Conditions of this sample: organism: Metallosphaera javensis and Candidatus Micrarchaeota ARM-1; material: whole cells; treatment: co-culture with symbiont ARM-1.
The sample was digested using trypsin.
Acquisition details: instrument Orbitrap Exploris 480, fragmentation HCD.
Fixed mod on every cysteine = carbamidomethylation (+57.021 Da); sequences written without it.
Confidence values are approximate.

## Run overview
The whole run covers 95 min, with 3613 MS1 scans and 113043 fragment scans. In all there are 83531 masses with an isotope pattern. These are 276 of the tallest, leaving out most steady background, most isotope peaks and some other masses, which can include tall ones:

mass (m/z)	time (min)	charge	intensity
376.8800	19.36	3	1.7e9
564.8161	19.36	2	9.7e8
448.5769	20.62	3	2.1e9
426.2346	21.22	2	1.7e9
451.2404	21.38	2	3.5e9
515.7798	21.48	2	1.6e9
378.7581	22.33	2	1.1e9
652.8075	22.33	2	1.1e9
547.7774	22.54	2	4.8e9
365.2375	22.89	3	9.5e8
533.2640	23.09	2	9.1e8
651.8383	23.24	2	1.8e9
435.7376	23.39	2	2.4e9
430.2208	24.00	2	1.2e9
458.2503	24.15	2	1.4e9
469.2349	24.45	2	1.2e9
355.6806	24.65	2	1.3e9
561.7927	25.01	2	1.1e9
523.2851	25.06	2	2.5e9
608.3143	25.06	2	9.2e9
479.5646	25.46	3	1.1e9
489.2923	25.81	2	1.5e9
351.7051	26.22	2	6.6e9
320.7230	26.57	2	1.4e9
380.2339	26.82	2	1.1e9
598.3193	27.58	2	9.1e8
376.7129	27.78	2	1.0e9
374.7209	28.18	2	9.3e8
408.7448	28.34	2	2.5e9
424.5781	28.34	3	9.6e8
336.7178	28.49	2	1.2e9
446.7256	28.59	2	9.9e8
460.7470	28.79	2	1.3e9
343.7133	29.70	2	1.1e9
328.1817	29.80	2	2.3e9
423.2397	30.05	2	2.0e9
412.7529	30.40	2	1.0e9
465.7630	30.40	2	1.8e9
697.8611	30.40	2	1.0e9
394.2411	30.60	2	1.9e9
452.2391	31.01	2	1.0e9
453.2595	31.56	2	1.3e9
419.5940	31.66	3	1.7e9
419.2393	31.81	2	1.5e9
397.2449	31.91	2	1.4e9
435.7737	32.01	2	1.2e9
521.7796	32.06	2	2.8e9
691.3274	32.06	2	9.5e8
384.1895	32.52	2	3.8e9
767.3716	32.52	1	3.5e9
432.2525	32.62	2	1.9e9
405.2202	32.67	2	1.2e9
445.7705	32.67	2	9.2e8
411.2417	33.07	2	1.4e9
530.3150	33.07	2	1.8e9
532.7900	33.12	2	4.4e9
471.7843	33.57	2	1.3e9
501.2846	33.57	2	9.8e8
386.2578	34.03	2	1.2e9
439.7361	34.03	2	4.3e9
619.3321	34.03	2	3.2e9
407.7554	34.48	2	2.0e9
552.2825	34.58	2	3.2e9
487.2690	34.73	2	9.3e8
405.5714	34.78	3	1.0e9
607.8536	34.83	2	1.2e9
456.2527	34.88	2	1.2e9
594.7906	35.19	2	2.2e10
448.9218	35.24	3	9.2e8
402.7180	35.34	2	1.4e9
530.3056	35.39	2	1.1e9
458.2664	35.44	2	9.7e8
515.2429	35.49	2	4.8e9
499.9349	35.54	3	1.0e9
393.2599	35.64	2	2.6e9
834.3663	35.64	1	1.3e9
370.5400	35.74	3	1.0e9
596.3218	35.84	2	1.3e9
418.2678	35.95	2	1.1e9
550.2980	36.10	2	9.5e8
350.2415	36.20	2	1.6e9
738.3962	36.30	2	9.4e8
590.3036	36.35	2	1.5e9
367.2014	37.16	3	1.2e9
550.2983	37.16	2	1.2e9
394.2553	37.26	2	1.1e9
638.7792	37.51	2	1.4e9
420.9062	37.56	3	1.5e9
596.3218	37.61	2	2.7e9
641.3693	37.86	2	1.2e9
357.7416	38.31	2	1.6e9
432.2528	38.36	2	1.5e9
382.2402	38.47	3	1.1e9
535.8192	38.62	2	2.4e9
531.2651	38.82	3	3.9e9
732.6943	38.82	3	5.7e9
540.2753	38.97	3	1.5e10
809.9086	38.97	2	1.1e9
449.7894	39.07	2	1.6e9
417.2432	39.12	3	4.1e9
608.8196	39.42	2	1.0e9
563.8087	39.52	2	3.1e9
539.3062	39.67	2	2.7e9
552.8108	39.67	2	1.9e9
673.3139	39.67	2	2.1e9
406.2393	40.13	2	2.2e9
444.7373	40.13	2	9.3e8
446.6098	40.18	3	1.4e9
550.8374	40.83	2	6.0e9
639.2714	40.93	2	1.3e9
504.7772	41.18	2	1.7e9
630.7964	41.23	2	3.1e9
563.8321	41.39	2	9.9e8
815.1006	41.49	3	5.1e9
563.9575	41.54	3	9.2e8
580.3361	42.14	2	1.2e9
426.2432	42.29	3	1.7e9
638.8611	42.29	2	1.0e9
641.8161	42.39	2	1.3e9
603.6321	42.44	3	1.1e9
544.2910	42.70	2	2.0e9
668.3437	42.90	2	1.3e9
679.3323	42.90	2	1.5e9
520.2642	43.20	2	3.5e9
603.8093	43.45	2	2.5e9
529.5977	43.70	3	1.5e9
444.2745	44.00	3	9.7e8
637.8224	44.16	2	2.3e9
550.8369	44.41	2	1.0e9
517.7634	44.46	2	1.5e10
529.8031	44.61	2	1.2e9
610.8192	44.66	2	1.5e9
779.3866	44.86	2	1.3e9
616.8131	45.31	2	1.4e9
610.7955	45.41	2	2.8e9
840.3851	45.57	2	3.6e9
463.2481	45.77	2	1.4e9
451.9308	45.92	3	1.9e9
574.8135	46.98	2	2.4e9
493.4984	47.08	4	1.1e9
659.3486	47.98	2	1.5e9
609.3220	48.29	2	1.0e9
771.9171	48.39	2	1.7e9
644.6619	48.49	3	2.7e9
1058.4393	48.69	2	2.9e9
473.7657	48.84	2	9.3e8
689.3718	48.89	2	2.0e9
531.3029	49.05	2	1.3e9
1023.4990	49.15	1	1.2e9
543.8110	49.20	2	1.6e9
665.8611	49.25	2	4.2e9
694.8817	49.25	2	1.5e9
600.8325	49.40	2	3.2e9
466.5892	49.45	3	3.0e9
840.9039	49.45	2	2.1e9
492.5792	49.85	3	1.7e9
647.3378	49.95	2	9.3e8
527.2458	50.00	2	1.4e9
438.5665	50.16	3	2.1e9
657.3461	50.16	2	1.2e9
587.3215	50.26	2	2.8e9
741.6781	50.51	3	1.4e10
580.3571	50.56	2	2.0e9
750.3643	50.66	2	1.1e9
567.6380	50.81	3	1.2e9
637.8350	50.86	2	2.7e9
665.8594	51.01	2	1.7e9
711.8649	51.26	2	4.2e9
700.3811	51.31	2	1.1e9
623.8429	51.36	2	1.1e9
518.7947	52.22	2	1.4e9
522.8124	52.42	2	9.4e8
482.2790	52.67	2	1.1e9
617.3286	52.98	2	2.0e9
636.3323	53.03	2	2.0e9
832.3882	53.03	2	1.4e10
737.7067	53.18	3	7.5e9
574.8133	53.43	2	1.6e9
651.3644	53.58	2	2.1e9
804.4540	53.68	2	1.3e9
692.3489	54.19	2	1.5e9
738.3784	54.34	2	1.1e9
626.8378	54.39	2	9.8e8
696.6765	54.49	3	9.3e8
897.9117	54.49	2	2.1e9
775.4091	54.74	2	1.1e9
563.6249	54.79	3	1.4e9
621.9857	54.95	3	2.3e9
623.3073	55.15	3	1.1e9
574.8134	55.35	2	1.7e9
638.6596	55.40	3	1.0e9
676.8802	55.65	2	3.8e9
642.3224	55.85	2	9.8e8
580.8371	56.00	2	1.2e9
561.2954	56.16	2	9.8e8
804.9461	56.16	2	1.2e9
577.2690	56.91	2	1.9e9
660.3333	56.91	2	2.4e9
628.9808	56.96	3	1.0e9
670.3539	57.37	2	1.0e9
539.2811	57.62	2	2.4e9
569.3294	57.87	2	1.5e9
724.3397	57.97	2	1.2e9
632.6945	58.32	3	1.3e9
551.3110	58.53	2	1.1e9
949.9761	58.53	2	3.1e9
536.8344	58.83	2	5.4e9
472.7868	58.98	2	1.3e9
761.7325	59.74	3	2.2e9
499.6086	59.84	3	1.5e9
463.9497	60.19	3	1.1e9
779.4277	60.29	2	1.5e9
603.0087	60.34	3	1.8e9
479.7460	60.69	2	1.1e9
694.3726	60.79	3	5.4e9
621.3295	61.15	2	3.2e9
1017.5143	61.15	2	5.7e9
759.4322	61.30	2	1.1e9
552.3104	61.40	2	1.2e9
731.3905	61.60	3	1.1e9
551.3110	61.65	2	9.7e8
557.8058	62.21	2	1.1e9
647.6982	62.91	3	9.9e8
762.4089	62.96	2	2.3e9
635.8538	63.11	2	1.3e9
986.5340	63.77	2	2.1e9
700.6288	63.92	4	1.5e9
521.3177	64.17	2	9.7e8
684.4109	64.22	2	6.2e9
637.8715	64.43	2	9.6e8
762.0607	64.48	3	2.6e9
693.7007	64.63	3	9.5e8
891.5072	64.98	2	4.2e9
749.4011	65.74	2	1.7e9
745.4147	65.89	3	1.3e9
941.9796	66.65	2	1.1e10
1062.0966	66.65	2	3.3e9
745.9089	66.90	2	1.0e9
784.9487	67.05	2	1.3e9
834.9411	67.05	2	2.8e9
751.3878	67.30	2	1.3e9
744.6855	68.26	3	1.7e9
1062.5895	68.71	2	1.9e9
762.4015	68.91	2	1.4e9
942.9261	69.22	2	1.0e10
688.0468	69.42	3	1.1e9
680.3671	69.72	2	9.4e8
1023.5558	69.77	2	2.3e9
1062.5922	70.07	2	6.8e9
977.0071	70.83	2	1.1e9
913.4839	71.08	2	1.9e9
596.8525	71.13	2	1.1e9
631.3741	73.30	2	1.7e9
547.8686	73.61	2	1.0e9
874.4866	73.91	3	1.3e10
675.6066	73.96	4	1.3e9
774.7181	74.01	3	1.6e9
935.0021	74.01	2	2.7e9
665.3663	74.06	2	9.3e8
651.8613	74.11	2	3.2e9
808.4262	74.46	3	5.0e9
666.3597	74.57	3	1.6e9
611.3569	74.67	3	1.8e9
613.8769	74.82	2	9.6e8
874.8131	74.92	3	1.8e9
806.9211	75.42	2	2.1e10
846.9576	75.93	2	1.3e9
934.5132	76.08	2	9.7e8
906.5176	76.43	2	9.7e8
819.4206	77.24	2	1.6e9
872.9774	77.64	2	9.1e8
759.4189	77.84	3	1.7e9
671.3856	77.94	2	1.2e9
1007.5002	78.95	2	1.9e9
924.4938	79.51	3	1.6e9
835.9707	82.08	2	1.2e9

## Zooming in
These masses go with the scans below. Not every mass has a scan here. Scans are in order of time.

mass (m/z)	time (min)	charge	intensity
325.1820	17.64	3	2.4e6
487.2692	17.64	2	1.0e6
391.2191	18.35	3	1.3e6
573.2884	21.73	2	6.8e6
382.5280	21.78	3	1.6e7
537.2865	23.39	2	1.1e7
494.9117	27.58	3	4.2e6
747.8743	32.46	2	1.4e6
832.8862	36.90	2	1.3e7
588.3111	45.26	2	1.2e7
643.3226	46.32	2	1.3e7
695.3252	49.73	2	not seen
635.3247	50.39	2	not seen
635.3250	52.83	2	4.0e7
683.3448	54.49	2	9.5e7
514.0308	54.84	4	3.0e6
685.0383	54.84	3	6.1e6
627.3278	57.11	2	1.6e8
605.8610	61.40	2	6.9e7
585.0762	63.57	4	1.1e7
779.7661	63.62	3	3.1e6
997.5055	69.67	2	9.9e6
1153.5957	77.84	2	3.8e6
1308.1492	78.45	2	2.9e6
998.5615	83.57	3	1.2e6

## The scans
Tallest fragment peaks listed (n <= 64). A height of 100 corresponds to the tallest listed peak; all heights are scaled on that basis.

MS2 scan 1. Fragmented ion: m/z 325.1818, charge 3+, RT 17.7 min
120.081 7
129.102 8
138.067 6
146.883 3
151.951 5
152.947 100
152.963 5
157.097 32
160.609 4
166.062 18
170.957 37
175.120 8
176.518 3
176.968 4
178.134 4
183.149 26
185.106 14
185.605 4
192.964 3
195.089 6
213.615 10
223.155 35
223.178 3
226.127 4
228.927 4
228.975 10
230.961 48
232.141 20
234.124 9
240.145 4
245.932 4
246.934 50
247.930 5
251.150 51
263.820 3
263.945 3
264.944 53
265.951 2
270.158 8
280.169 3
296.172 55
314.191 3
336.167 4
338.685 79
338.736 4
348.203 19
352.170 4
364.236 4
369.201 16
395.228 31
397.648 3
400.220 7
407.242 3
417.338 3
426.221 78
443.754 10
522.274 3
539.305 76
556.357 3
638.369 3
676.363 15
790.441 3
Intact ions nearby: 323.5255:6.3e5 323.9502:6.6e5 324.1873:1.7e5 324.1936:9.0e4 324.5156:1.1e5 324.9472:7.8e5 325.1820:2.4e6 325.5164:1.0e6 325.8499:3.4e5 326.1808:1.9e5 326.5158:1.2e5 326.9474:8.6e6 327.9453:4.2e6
Peak annotations:
a2+ 157.097
y1+ 175.120
y3++ 185.106
y3++ isotope 185.605
y4++ 213.615
y6+++ 226.127
y2+ 232.141
y7+++ 263.820
y5++ 270.158
b3-H2O+ 280.169
y8+++ 296.172
y6++ 338.685
internal-PLH 348.203
y3-NH3+ 352.170
internal-LHI 364.236
y3+ 369.201
y7++ 395.228
b8++ 400.220
y4+ 426.221
y8++ 443.754
y5-NH3+ 522.274
y5+ 539.305
y6+ 676.363
Leading candidate: SPLHIGHGR (near certain)

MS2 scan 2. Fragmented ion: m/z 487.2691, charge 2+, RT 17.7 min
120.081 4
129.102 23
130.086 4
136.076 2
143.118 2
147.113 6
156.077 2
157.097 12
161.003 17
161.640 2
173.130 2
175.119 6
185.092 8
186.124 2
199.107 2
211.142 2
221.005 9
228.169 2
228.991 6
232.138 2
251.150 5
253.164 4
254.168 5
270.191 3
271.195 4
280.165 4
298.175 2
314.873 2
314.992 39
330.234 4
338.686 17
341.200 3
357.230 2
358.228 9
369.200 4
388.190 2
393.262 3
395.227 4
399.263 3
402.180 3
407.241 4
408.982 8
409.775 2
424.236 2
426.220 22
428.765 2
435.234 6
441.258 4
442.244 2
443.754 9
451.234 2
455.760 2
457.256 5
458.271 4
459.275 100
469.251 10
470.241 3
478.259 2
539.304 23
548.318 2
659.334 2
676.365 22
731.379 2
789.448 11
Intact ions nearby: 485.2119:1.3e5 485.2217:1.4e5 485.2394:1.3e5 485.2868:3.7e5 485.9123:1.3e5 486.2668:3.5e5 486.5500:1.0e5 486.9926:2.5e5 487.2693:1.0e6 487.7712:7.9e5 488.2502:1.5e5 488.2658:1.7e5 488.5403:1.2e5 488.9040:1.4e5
The same neutral mass as scan 1, at another charge and at about the same time. Recurring here: scan 1's y2+, y3+, y4+, y5+, y6+, y6++, y7++ and y8++.
Peak annotations:
a2+ 157.097
y1+ 175.119
b2+ 185.092
y2+ 232.138
b3-H2O+ 280.165
b3+ 298.175
y6++ 338.686
y3+ 369.200
y7++ 395.227
a4+ 407.241
y4+ 426.220
b4+ 435.234
y8++ 443.754
prec-H2O++ 478.259
y5+ 539.304
b5+ 548.318
y6-NH3+ 659.334
y6+ 676.365
y7+ 789.448
Leading candidate: SPLHIGHGR (near certain)

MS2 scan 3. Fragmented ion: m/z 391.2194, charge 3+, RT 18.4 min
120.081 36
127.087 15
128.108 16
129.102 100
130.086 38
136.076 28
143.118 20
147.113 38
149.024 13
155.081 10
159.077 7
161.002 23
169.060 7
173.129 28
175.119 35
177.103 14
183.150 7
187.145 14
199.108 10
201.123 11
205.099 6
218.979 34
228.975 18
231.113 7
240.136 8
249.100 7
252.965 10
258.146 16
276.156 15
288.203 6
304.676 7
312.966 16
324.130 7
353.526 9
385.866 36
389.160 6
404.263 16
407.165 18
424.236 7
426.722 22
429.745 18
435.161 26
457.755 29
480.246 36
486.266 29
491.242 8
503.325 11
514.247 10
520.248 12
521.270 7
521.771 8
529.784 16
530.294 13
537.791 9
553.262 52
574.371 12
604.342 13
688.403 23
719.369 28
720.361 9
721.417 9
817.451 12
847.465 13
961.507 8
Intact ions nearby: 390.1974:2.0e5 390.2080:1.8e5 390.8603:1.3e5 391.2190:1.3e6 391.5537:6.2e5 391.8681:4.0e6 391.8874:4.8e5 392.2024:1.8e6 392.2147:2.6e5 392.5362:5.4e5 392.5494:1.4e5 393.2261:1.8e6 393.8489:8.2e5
Peak annotations:
a2+ 173.129
y1+ 175.119
b2+ 201.123
b3-H2O+ 240.136
b3+ 258.146
y3+ 404.263
y8++ 457.755
y9++ 486.266
y4+ 503.325
y5+ 574.371
y6+ 688.403
y7+ 817.451
Leading candidate: VTGPENAVTKR (near certain)

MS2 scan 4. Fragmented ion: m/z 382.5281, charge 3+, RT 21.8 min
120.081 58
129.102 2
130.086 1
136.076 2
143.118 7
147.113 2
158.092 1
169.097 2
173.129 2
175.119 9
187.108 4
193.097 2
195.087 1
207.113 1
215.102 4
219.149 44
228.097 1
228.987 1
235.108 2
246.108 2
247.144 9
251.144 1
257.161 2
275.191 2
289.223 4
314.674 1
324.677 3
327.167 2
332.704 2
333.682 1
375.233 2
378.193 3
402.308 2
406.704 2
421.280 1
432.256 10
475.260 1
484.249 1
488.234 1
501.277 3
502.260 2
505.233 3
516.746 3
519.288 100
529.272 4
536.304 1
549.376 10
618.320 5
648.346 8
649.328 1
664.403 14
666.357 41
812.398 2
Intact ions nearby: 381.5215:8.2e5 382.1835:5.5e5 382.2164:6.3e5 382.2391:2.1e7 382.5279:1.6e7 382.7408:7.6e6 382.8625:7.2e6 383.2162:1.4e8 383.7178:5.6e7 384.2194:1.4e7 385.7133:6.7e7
Peak annotations:
Y immonium 136.076
a2+ 143.118
y1-NH3+ 158.092
y1+ 175.119
b7++ 378.193
y7++ 406.704
y8++ 488.234
y4+ 505.233
y9++ 516.746
y5+ 618.320
y7+ 812.398
Leading candidate: LGYGHLNSER (very likely)

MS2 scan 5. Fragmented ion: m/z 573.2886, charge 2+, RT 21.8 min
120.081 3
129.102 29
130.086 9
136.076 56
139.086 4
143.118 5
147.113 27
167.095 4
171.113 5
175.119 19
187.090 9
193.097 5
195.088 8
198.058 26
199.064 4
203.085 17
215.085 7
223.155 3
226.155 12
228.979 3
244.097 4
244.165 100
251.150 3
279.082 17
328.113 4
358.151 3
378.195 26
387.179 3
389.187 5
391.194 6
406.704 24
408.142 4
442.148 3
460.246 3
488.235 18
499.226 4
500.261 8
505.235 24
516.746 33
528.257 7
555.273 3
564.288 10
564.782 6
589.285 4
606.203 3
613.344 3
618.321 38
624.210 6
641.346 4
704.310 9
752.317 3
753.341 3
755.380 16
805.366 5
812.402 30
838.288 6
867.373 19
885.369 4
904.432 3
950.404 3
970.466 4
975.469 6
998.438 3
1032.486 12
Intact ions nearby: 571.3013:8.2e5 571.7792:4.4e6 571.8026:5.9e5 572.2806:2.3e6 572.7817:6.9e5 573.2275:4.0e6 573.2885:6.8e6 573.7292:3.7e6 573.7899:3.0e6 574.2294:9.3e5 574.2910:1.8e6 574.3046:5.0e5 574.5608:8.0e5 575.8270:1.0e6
Same neutral mass as scan 4, at another charge and at about the same time. Shared peaks include scan 4's b7++, y1+, y4+, y5+, y7+, y7++, y8++ and y9++.
Peak annotations:
Y immonium 136.076
a2+ 143.118
b2+ 171.113
y1+ 175.119
internal-GH 195.088
internal-HL-CO 223.155
internal-HL 251.150
internal-YGH 358.151
b7++ 378.195
b4+ 391.194
y7++ 406.704
y8++ 488.235
a5+ 500.261
y4+ 505.235
y9++ 516.746
b5+ 528.257
prec-H2O++ 564.288
a6+ 613.344
y5+ 618.321
b6+ 641.346
b7+ 755.380
y7+ 812.402
y8+ 975.469
y9+ 1032.486
Leading candidate: LGYGHLNSER (near certain)

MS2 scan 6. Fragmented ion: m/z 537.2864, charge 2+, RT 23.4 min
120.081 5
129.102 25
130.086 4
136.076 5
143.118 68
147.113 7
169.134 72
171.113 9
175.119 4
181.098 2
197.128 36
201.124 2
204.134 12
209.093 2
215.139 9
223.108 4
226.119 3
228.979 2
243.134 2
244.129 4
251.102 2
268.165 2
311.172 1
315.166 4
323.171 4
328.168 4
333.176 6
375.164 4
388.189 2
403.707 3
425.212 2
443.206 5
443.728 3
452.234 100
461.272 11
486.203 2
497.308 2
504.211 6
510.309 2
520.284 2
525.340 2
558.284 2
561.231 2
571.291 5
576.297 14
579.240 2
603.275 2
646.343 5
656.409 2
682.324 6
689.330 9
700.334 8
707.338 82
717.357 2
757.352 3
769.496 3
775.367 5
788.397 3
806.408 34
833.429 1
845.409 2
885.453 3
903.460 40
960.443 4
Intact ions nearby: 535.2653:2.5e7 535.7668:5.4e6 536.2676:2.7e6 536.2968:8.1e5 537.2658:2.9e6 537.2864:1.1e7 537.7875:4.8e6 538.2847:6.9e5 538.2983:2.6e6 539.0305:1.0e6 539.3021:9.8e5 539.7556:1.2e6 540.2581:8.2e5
Peak annotations: none made
Leading candidate: unknown

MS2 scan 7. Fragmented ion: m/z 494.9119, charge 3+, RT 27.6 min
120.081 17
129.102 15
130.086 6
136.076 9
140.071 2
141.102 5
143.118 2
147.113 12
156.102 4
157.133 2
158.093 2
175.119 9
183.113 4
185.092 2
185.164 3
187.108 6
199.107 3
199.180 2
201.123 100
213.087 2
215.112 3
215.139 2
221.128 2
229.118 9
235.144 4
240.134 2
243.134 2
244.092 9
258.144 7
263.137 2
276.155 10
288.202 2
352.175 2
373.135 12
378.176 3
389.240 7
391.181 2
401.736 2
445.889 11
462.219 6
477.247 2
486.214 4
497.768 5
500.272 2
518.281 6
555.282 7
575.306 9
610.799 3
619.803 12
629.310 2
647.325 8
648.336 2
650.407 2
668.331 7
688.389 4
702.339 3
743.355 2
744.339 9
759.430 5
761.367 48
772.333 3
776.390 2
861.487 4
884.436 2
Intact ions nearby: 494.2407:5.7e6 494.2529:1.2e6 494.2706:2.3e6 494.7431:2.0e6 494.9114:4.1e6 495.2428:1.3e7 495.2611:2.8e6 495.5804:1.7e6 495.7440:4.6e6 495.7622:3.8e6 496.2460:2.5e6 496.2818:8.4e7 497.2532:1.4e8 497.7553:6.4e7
Peak annotations:
F immonium 120.081
Y immonium 136.076
y1-NH3+ 158.093
y1+ 175.119
y11+++ 445.889
y8++ 497.768
y9++ 555.282
y10-H2O++ 610.799
y10++ 619.803
y11++ 668.331
Leading candidate: FPEDSEQGK[Methyl]LYR (likely)

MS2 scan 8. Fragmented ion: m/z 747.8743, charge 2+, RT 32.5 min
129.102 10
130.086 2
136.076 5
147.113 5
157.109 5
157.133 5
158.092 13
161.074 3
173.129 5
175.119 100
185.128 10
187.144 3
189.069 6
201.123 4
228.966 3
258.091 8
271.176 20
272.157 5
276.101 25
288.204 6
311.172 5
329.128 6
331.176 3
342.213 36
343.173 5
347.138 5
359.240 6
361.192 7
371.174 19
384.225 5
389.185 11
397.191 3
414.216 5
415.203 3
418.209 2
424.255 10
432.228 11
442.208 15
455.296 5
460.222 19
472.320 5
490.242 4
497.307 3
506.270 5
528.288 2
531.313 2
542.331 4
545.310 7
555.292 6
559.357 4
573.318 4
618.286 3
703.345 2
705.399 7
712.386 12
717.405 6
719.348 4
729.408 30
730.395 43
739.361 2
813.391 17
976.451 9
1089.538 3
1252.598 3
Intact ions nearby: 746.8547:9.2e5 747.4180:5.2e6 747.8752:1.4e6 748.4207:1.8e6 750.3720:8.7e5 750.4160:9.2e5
Peak annotations:
Y immonium 136.076
y1-H2O+ 157.109
y1-NH3+ 158.092
y1+ 175.119
b3-NH3+ 389.185
y4+ 490.242
y10-NH3++ 618.286
prec-NH3++ 739.361
y7+ 813.391
y8+ 976.451
y9+ 1089.538
y10+ 1252.598
Leading candidate: KNYIYPPEPSMR (near certain)

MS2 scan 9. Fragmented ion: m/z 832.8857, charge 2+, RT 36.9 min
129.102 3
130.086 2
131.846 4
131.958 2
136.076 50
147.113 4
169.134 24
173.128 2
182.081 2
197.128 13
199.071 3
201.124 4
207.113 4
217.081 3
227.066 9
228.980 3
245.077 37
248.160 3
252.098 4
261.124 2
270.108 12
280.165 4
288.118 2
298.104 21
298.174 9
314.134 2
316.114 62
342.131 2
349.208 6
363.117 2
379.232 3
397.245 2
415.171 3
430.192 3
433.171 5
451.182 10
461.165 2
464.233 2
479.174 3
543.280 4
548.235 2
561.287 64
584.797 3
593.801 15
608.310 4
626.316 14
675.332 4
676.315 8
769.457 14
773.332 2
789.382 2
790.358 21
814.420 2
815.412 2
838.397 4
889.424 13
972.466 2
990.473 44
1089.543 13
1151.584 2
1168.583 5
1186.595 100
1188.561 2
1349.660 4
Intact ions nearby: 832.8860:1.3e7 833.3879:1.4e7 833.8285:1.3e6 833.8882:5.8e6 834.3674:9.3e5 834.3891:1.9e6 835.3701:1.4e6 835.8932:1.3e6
Peak annotations:
y1-H2O+ 129.102
y1-NH3+ 130.086
Y immonium 136.076
y1+ 147.113
internal-PV-CO 169.134
internal-VT-CO 173.128
internal-PV 197.128
internal-VT 201.124
a2+ 217.081
b2-H2O+ 227.066
b2+ 245.077
y2+ 248.160
internal-YP 261.124
internal-PVT-H2O 280.165
a3+ 288.118
b3-H2O+ 298.104
internal-PVT 298.174
internal-PDT 314.134
b3+ 316.114
y3+ 349.208
internal-PVTV 397.245
internal-TVND 430.192
a4+ 451.182
b4-H2O+ 461.165
y4+ 464.233
b4+ 479.174
y5-H2O+ 543.280
y5+ 561.287
y11-H2O++ 584.797
y11++ 593.801
internal-PVTVND 626.316
y12++ 675.332
y6+ 676.315
y7-NH3+ 773.332
y7+ 790.358
y8+ 889.424
y9-H2O+ 972.466
y9+ 990.473
y10+ 1089.543
y11-H2O+ 1168.583
y11+ 1186.595
y12+ 1349.660
Leading candidate: EDAYPVTVNDPDTTK (near certain)

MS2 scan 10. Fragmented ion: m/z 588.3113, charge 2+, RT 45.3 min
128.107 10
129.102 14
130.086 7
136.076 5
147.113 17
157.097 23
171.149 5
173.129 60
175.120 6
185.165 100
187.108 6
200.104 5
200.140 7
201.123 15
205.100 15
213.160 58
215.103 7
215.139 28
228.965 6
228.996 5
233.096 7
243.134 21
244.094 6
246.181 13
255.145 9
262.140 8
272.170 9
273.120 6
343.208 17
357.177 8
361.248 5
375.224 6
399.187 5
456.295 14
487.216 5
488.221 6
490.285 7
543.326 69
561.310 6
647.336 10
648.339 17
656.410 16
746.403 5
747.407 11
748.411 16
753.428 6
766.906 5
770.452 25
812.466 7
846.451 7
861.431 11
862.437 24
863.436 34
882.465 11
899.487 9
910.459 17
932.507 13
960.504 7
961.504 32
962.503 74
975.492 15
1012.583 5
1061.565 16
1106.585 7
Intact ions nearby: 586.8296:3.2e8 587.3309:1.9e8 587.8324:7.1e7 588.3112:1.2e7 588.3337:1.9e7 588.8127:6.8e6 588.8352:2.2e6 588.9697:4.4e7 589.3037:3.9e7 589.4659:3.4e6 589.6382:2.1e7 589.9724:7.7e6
Peak annotations:
y1-H2O+ 129.102
y1-NH3+ 130.086
y1+ 147.113
a2+ 173.129
b2+ 201.123
y3+ 361.248
y4+ 490.285
y7+ 846.451
y8+ 975.492
Leading candidate: SIENEIETLK (very likely)

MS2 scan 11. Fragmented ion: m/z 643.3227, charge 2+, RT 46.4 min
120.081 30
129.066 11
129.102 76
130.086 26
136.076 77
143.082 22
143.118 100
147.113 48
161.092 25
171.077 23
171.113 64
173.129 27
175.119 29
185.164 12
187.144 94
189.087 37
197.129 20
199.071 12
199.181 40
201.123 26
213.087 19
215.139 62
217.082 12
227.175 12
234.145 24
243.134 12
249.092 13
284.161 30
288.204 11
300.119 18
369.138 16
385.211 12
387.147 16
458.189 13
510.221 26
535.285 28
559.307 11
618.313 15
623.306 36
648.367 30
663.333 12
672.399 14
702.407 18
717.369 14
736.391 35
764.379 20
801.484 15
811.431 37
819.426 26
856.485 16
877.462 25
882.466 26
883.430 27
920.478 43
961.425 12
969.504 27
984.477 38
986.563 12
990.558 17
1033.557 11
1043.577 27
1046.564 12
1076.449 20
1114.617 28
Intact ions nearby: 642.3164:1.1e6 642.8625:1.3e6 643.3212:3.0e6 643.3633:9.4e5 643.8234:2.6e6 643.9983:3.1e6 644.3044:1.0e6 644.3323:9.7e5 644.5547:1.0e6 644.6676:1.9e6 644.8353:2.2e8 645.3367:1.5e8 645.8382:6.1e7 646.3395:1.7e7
Peak annotations:
y1-H2O+ 129.102
y1-NH3+ 130.086
y1+ 147.113
a2+ 161.092
b2-H2O+ 171.077
b2+ 189.087
y2+ 234.145
b3-H2O+ 284.161
b4-H2O+ 385.211
y4+ 510.221
y5-CH4SO+ 559.307
y5+ 623.306
b6+ 663.333
y6+ 736.391
y7-CH4SO+ 819.426
y7+ 883.430
y8-CH4SO+ 920.478
y8+ 984.477
y9-CH4SO+ 1033.557
Leading candidate: STLTM[Oxidation]IIM[Oxidation]ESK (near certain)

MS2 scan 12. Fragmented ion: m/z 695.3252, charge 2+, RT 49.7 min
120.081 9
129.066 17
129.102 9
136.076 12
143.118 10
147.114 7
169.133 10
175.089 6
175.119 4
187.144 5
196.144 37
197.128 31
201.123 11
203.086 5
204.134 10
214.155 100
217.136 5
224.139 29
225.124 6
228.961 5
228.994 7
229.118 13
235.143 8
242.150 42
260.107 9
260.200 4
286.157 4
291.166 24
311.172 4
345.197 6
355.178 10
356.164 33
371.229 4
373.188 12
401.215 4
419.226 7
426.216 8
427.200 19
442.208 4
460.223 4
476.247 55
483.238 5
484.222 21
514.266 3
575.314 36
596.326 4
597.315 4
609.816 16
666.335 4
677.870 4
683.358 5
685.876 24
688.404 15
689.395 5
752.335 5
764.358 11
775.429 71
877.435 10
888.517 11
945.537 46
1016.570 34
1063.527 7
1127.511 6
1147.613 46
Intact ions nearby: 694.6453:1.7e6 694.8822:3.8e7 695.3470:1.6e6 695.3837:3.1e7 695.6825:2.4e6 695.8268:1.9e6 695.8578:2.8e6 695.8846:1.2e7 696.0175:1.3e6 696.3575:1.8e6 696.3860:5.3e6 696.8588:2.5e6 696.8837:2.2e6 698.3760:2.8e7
Peak annotations:
F immonium 120.081
Y immonium 136.076
y1+ 175.119
a2+ 235.143
y6+ 752.335
y9+ 1127.511
Leading candidate: YVDFLYNDNAR (very likely)

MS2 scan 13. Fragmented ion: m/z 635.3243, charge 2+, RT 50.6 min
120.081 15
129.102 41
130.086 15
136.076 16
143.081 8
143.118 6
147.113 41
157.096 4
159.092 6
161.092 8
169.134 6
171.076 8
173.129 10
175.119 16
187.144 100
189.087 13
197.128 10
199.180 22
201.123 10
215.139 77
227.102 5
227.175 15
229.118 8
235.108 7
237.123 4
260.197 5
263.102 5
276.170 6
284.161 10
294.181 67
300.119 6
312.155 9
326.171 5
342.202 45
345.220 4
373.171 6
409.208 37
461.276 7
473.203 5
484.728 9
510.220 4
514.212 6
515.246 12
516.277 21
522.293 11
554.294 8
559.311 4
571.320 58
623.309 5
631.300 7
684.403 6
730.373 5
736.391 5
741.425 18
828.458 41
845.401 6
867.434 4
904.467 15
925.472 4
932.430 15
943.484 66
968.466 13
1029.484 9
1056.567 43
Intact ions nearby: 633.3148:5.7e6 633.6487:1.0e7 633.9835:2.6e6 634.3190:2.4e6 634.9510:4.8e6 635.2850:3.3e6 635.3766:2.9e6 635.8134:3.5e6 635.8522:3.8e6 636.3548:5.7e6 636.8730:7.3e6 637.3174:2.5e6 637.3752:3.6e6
Compared with scan 11, the neutral mass is about 16.00 Da lighter. Shared peaks include that scan's b2+, y1+, y4+, y5+ and y6+. Shifted by that mass: scan 11's y7+ to 867.434, y8+ to 968.466.
Peak annotations:
y1-H2O+ 129.102
y1-NH3+ 130.086
y1+ 147.113
a2+ 161.092
b2-H2O+ 171.076
b2+ 189.087
b3-H2O+ 284.161
y5++ 312.155
y4+ 510.220
y5-CH4SO+ 559.311
y5+ 623.309
y6+ 736.391
y7+ 867.434
y8+ 968.466
Leading candidate: STLTMIIM[Oxidation]ESK (very likely)

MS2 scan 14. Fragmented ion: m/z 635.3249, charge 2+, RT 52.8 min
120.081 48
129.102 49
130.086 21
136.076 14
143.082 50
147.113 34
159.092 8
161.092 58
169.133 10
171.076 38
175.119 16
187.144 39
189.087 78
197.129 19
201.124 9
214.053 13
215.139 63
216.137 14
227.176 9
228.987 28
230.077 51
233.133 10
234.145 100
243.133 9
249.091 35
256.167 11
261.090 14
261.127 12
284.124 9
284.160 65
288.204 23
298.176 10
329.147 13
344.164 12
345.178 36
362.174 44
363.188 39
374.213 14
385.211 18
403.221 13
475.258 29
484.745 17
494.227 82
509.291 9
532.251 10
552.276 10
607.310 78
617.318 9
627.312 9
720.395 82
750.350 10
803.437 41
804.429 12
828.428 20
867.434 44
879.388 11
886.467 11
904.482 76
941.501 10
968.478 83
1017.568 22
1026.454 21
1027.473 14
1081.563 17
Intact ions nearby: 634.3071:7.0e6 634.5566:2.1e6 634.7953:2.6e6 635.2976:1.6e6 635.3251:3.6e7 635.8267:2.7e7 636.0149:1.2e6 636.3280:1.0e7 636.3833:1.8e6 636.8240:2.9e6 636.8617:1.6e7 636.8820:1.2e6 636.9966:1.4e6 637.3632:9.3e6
Same precursor as scan 13, but 2 min later. A modification may sit on another residue here, which would move the fragments between the two sites. Recurring here: scan 13's b2+, y1+, y7+ and y8+.
Peak annotations:
y1-H2O+ 129.102
y1-NH3+ 130.086
y1+ 147.113
a2+ 161.092
b2-H2O+ 171.076
internal-TL-CO 187.144
b2+ 189.087
internal-TL-H2O 197.129
internal-TL 215.139
y2-H2O+ 216.137
internal-II 227.176
internal-M[Oxidation]I-CO 233.133
y2+ 234.145
internal-TM[Oxidation] 249.091
internal-ME 261.090
internal-M[Oxidation]I 261.127
b3-H2O+ 284.160
internal-LTM[Oxidation]-H2O 344.164
y3-H2O+ 345.178
internal-LTM[Oxidation] 362.174
y3+ 363.188
internal-M[Oxidation]II 374.213
b4-H2O+ 385.211
b4+ 403.221
internal-LTM[Oxidation]I 475.258
y8++ 484.745
y4+ 494.227
y5+ 607.310
y6+ 720.395
y7-CH4SO+ 803.437
y7+ 867.434
y8-CH4SO+ 904.482
y8+ 968.478
y9-CH4SO+ 1017.568
y9+ 1081.563
Leading candidate: STLTM[Oxidation]IIMESK (near certain)

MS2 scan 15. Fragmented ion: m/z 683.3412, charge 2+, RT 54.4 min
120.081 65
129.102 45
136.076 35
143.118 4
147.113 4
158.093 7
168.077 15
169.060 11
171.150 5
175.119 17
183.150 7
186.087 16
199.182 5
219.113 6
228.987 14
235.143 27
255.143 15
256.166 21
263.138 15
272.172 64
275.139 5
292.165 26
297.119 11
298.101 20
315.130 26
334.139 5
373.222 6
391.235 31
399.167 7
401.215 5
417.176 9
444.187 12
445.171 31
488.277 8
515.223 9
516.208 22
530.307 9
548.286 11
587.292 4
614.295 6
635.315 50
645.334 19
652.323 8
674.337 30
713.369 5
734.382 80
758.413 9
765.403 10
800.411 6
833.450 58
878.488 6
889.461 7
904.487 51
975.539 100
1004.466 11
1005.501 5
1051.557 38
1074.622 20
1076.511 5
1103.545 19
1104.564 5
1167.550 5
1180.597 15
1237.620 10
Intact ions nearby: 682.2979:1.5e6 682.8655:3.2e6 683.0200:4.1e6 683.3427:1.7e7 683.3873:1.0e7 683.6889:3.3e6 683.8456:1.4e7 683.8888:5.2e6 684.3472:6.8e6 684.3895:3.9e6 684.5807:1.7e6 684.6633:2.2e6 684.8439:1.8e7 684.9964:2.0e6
Peak annotations:
F immonium 120.081
a2+ 158.093
b2-H2O+ 168.077
b2-NH3+ 169.060
y1+ 175.119
b2+ 186.087
internal-FA 219.113
y2-NH3+ 255.143
y2+ 272.172
b3-H2O+ 297.119
b3-NH3+ 298.101
b3+ 315.130
internal-GEF 334.139
y3+ 401.215
b4-H2O+ 444.187
b4-NH3+ 445.171
b5-H2O+ 515.223
b5-NH3+ 516.208
y4+ 548.286
b6-H2O+ 614.295
y5+ 635.315
prec-H2O++ 674.337
y6+ 734.382
y7+ 833.450
y8+ 904.487
y9+ 1051.557
b10-H2O+ 1076.511
y10+ 1180.597
y11+ 1237.620
Leading candidate: QGEFAVVSFEPR (near certain)

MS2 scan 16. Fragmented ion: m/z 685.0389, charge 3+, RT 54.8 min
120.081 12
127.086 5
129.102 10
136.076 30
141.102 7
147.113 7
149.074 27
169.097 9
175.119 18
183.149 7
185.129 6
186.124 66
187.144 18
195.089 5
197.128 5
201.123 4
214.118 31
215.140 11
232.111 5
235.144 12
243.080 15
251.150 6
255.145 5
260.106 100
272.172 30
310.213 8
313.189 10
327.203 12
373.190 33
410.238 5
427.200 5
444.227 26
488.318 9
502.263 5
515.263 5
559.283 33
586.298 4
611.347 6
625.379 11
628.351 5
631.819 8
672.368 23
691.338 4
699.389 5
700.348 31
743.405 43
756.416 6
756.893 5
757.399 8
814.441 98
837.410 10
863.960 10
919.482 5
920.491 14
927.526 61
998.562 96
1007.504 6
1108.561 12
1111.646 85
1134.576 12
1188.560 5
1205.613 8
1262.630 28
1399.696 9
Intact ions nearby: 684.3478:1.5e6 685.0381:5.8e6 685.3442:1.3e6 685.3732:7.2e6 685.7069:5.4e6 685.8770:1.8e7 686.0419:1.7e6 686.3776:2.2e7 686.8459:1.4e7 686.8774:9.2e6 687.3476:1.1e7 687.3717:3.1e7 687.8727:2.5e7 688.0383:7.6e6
Peak annotations:
Y immonium 136.076
y1+ 175.119
a2+ 186.124
b2+ 214.118
b3+ 327.203
b4-H2O+ 410.238
y4+ 488.318
y5+ 625.379
y12++ 631.819
y13-H2O++ 691.338
y13++ 700.348
y6+ 756.416
y14++ 756.893
y14++ isotope 757.399
y16++ 863.960
y7+ 919.482
y17++ 920.491
y10+ 1134.576
y11+ 1205.613
y12+ 1262.630
y13+ 1399.696
Leading candidate: NVITLLHGAGGTYMHSLIR (near certain)

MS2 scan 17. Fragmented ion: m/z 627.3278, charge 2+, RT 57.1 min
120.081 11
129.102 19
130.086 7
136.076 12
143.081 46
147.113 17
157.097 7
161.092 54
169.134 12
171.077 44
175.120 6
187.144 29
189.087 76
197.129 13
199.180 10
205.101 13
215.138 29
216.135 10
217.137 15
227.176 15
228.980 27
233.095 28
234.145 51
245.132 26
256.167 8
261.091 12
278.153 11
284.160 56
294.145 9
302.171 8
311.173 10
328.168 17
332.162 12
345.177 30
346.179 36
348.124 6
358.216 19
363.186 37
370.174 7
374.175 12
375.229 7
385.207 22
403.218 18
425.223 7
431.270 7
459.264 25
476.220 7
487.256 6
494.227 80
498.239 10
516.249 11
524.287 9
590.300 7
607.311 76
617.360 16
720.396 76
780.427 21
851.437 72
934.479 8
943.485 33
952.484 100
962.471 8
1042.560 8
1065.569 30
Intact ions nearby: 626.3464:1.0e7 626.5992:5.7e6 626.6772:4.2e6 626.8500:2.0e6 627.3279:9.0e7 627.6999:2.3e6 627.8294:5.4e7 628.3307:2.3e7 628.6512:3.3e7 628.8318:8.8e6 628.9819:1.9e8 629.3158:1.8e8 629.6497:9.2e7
Compared with scan 13, this peptide measures about 15.99 Da lighter. The peaks in common include that scan's b2+ and y1+. Shifted by that mass: scan 13's y4+ to 494.227, y5+ to 607.311, y6+ to 720.396, y7+ to 851.437, y8+ to 952.484.
Peak annotations:
y1-H2O+ 129.102
y1-NH3+ 130.086
y1+ 147.113
a2+ 161.092
b2-H2O+ 171.077
internal-TL-CO 187.144
b2+ 189.087
internal-TL-H2O 197.129
internal-II-CO 199.180
internal-TM-CO 205.101
internal-TL 215.138
y2-H2O+ 216.135
internal-MI-CO 217.137
internal-II 227.176
internal-TM 233.095
y2+ 234.145
internal-MI 245.132
internal-ME 261.091
b3-H2O+ 284.160
b3+ 302.171
internal-LTM-H2O 328.168
y3-H2O+ 345.177
internal-LTM 346.179
internal-MES 348.124
internal-MII 358.216
y3+ 363.186
internal-IME 374.175
b4-H2O+ 385.207
b4+ 403.218
internal-LTMI 459.264
y4-H2O+ 476.220
internal-IIME 487.256
y4+ 494.227
b5-H2O+ 516.249
y9-H2O++ 524.287
y5+ 607.311
y6+ 720.396
y7+ 851.437
y8-H2O+ 934.479
y8+ 952.484
y9+ 1065.569
Leading candidate: STLTMIIMESK (near certain)

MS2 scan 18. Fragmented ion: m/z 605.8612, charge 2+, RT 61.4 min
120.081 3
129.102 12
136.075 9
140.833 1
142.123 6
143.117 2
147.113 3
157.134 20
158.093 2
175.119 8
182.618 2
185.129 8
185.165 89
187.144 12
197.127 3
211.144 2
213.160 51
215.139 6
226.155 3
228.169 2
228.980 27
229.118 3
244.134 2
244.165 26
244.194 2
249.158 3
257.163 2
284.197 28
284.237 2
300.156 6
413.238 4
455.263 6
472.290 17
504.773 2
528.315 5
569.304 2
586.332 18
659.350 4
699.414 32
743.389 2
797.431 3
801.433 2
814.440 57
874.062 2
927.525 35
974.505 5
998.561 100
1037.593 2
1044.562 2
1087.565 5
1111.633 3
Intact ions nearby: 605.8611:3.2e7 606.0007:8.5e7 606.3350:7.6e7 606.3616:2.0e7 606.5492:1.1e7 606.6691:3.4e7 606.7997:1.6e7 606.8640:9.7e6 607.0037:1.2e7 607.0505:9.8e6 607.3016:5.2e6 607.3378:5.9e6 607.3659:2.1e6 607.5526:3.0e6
Peak annotations:
internal-IA-CO 157.134
y1-NH3+ 158.093
y1+ 175.119
internal-IA 185.129
a2+ 185.165
internal-PL 211.144
b2+ 213.160
internal-ID 229.118
b3+ 284.197
internal-AID 300.156
internal-IAID 413.238
y4-NH3+ 455.263
y4+ 472.290
y5-NH3+ 569.304
y5+ 586.332
y6+ 699.414
y7+ 814.440
y8+ 927.525
y9+ 998.561
Leading candidate: VIAIDLNPLSR (very likely); else VIAIDINPLSR (long shot)
I/L variants: identical fragment masses.

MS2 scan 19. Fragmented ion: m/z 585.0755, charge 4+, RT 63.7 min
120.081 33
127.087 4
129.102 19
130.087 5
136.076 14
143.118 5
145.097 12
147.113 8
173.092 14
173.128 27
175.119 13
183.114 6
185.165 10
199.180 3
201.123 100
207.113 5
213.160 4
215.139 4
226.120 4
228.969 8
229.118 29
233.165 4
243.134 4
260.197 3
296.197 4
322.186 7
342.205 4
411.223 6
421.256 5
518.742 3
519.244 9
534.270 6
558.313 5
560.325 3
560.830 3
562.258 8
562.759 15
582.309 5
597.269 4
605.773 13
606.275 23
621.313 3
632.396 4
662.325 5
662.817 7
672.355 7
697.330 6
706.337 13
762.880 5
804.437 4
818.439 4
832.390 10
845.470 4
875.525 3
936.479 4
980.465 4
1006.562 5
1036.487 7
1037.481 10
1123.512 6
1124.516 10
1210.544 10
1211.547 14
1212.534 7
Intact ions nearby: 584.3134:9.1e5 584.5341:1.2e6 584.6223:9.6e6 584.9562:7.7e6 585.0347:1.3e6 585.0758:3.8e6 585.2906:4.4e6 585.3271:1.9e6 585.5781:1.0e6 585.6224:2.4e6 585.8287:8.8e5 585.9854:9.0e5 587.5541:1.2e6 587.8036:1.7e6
Peak annotations:
y1-H2O+ 129.102
y1-NH3+ 130.087
a2+ 145.097
y1+ 147.113
b2+ 173.092
y2+ 260.197
y10++ 560.325
y10++ isotope 560.830
y6+ 632.396
y15++ 845.470
y8+ 875.525
y9+ 1006.562
Leading candidate: ATPQHLSQLLELMDKGTITIK (very likely)

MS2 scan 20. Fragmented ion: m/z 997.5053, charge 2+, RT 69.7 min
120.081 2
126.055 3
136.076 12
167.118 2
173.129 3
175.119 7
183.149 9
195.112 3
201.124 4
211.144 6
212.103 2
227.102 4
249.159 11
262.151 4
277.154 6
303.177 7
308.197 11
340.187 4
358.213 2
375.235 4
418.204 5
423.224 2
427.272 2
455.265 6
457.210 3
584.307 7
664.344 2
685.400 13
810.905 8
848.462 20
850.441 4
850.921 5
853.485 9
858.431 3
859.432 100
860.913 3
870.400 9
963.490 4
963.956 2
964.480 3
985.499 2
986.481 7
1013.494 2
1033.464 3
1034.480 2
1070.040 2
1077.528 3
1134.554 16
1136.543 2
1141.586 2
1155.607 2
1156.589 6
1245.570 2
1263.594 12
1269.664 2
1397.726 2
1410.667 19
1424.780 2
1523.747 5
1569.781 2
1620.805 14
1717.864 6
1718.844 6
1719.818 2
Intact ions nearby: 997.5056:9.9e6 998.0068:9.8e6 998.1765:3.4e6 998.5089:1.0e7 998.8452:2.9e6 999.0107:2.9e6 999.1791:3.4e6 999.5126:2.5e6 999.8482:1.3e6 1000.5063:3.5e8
Peak annotations:
F immonium 120.081
Y immonium 136.076
internal-PP-CO 167.118
internal-IS-CO 173.129
y1+ 175.119
internal-LP-CO 183.149
internal-PP 195.112
internal-IS 201.124
internal-LP 211.144
internal-PN 212.103
a2+ 249.159
y2+ 262.151
b2+ 277.154
internal-LPP 308.197
y3-NH3+ 358.213
y3+ 375.235
internal-PPIF 455.265
internal-PPIFE 584.307
y6+ 685.400
y14++ 810.905
y7+ 848.462
y15-NH3++ 850.921
y15++ 859.432
y8+ 963.490
y9+ 1077.528
y10+ 1134.554
y11+ 1263.594
y12+ 1410.667
y13+ 1523.747
y14+ 1620.805
y15+ 1717.864
Leading candidate: YLPPIFEGNDYPNVISR (near certain)

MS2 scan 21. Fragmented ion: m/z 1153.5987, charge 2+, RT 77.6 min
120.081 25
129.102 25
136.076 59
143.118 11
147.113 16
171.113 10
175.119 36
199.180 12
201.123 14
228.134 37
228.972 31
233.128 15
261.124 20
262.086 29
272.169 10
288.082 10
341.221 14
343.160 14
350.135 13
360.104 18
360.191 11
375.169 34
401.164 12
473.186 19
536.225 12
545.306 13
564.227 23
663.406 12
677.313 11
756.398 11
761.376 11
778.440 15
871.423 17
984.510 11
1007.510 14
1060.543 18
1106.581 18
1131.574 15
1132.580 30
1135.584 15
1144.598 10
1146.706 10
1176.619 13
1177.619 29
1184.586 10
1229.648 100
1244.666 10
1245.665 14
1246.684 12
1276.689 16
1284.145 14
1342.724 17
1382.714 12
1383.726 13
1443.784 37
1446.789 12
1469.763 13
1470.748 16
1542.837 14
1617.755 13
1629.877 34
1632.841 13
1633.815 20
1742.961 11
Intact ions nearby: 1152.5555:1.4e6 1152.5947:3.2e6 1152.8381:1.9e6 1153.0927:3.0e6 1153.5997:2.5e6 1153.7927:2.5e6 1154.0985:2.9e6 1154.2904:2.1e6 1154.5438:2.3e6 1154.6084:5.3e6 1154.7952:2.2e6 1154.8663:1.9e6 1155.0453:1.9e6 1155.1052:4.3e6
Peak annotations:
Y immonium 136.076
y1+ 175.119
b3+ 288.082
b4+ 401.164
b5+ 564.227
b6+ 677.313
y12+ 1132.580
prec-H2O++ 1144.598
y13+ 1229.648
y14+ 1342.724
y15+ 1443.784
y16+ 1542.837
y17+ 1629.877
y18+ 1742.961
Leading candidate: N[Deamidated]GDLYISVTLPSLEVGTVGGGTR (very likely)

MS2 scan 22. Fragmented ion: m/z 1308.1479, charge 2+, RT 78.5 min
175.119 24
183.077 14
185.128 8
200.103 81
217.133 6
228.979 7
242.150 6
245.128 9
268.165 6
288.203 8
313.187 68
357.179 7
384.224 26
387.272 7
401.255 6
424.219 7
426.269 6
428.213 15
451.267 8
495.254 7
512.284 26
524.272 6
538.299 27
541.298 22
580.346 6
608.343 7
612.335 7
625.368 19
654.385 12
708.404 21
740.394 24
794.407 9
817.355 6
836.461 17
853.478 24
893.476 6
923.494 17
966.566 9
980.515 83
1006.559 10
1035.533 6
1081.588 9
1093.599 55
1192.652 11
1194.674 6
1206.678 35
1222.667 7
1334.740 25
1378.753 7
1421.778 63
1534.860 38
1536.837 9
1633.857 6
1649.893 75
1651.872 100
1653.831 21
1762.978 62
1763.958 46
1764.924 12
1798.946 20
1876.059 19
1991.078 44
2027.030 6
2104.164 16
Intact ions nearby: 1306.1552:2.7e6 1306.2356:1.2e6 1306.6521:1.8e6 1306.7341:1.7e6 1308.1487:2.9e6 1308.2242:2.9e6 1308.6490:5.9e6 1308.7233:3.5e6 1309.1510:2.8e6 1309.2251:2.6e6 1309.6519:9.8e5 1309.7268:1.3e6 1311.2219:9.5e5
Peak annotations:
y1+ 175.119
y2+ 288.203
y3+ 387.272
y6+ 794.407
b8+ 817.355
y7+ 893.476
y8+ 1006.559
y10+ 1192.652
y14-H2O+ 1633.857
y14+ 1651.872
y15+ 1798.946
y17+ 2027.030
Leading candidate: GTESDVDLFPTNFSVLVEYDVLR (very likely)

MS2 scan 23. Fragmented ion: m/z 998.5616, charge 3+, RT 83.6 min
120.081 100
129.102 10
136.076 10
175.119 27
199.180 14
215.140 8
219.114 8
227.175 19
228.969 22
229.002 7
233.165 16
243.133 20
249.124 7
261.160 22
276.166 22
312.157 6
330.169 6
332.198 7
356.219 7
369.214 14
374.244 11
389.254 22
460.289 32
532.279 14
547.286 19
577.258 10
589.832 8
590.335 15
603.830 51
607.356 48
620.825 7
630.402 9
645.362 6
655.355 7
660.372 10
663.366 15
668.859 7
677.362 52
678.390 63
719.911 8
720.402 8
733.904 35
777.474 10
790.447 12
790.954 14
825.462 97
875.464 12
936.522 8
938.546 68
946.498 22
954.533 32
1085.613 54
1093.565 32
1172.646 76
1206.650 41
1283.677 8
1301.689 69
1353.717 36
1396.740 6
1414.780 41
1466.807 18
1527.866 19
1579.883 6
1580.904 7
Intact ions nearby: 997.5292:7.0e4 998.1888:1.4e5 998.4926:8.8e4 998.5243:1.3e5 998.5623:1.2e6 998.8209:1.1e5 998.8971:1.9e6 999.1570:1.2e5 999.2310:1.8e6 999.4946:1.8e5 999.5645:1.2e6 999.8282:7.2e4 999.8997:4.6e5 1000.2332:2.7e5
Peak annotations:
F immonium 120.081
y1+ 175.119
internal-IL-CO 199.180
internal-LT 215.140
internal-AF 219.114
internal-IL 227.175
internal-FL-CO 233.165
internal-LE 243.133
b2+ 249.124
internal-FL 261.160
y2+ 276.166
internal-LAF 332.198
internal-LLE 356.219
internal-LFI 374.244
y3+ 389.254
y4+ 460.289
b10++ 547.286
b5+ 577.258
y5-NH3+ 590.335
b11++ 603.830
y5+ 607.356
b12-NH3++ 668.859
b12++ 677.362
y6+ 678.390
b13++ 733.904
b14++ 790.447
b14++ isotope 790.954
y7+ 825.462
b8+ 875.464
y8+ 938.546
b9+ 946.498
y9+ 1085.613
b10+ 1093.565
y10+ 1172.646
b11+ 1206.650
y11-H2O+ 1283.677
y11+ 1301.689
b12+ 1353.717
y12+ 1414.780
b13+ 1466.807
y13+ 1527.866
b14+ 1579.883
Leading candidate: FTEAQKGLAFLFILLESFLFAFALTR (very likely)

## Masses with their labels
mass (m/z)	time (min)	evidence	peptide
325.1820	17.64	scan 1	SPLHIGHGR
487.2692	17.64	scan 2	SPLHIGHGR
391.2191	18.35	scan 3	VTGPENAVTKR
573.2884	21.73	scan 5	LGYGHLNSER
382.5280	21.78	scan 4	LGYGHLNSER
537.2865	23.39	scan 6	unlabelled
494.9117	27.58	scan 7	FPEDSEQGK[Methyl]LYR (uncertain)
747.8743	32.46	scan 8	KNYIYPPEPSMR
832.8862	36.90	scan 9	EDAYPVTVNDPDTTK
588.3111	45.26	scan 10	SIENEIETLK
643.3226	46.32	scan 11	STLTM[Oxidation]IIM[Oxidation]ESK
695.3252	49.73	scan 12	YVDFLYNDNAR
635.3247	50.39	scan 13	STLTMIIM[Oxidation]ESK
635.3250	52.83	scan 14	STLTM[Oxidation]IIMESK
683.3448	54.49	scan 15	QGEFAVVSFEPR
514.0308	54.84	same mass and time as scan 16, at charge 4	NVITLLHGAGGTYMHSLIR
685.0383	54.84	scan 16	NVITLLHGAGGTYMHSLIR
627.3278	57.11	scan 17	STLTMIIMESK
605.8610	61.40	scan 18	VIAIDLNPLSR
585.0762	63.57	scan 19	ATPQHLSQLLELMDKGTITIK
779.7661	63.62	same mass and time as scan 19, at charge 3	ATPQHLSQLLELMDKGTITIK
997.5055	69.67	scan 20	YLPPIFEGNDYPNVISR
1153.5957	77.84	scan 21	N[Deamidated]GDLYISVTLPSLEVGTVGGGTR
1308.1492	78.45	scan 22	GTESDVDLFPTNFSVLVEYDVLR
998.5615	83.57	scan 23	FTEAQKGLAFLFILLESFLFAFALTR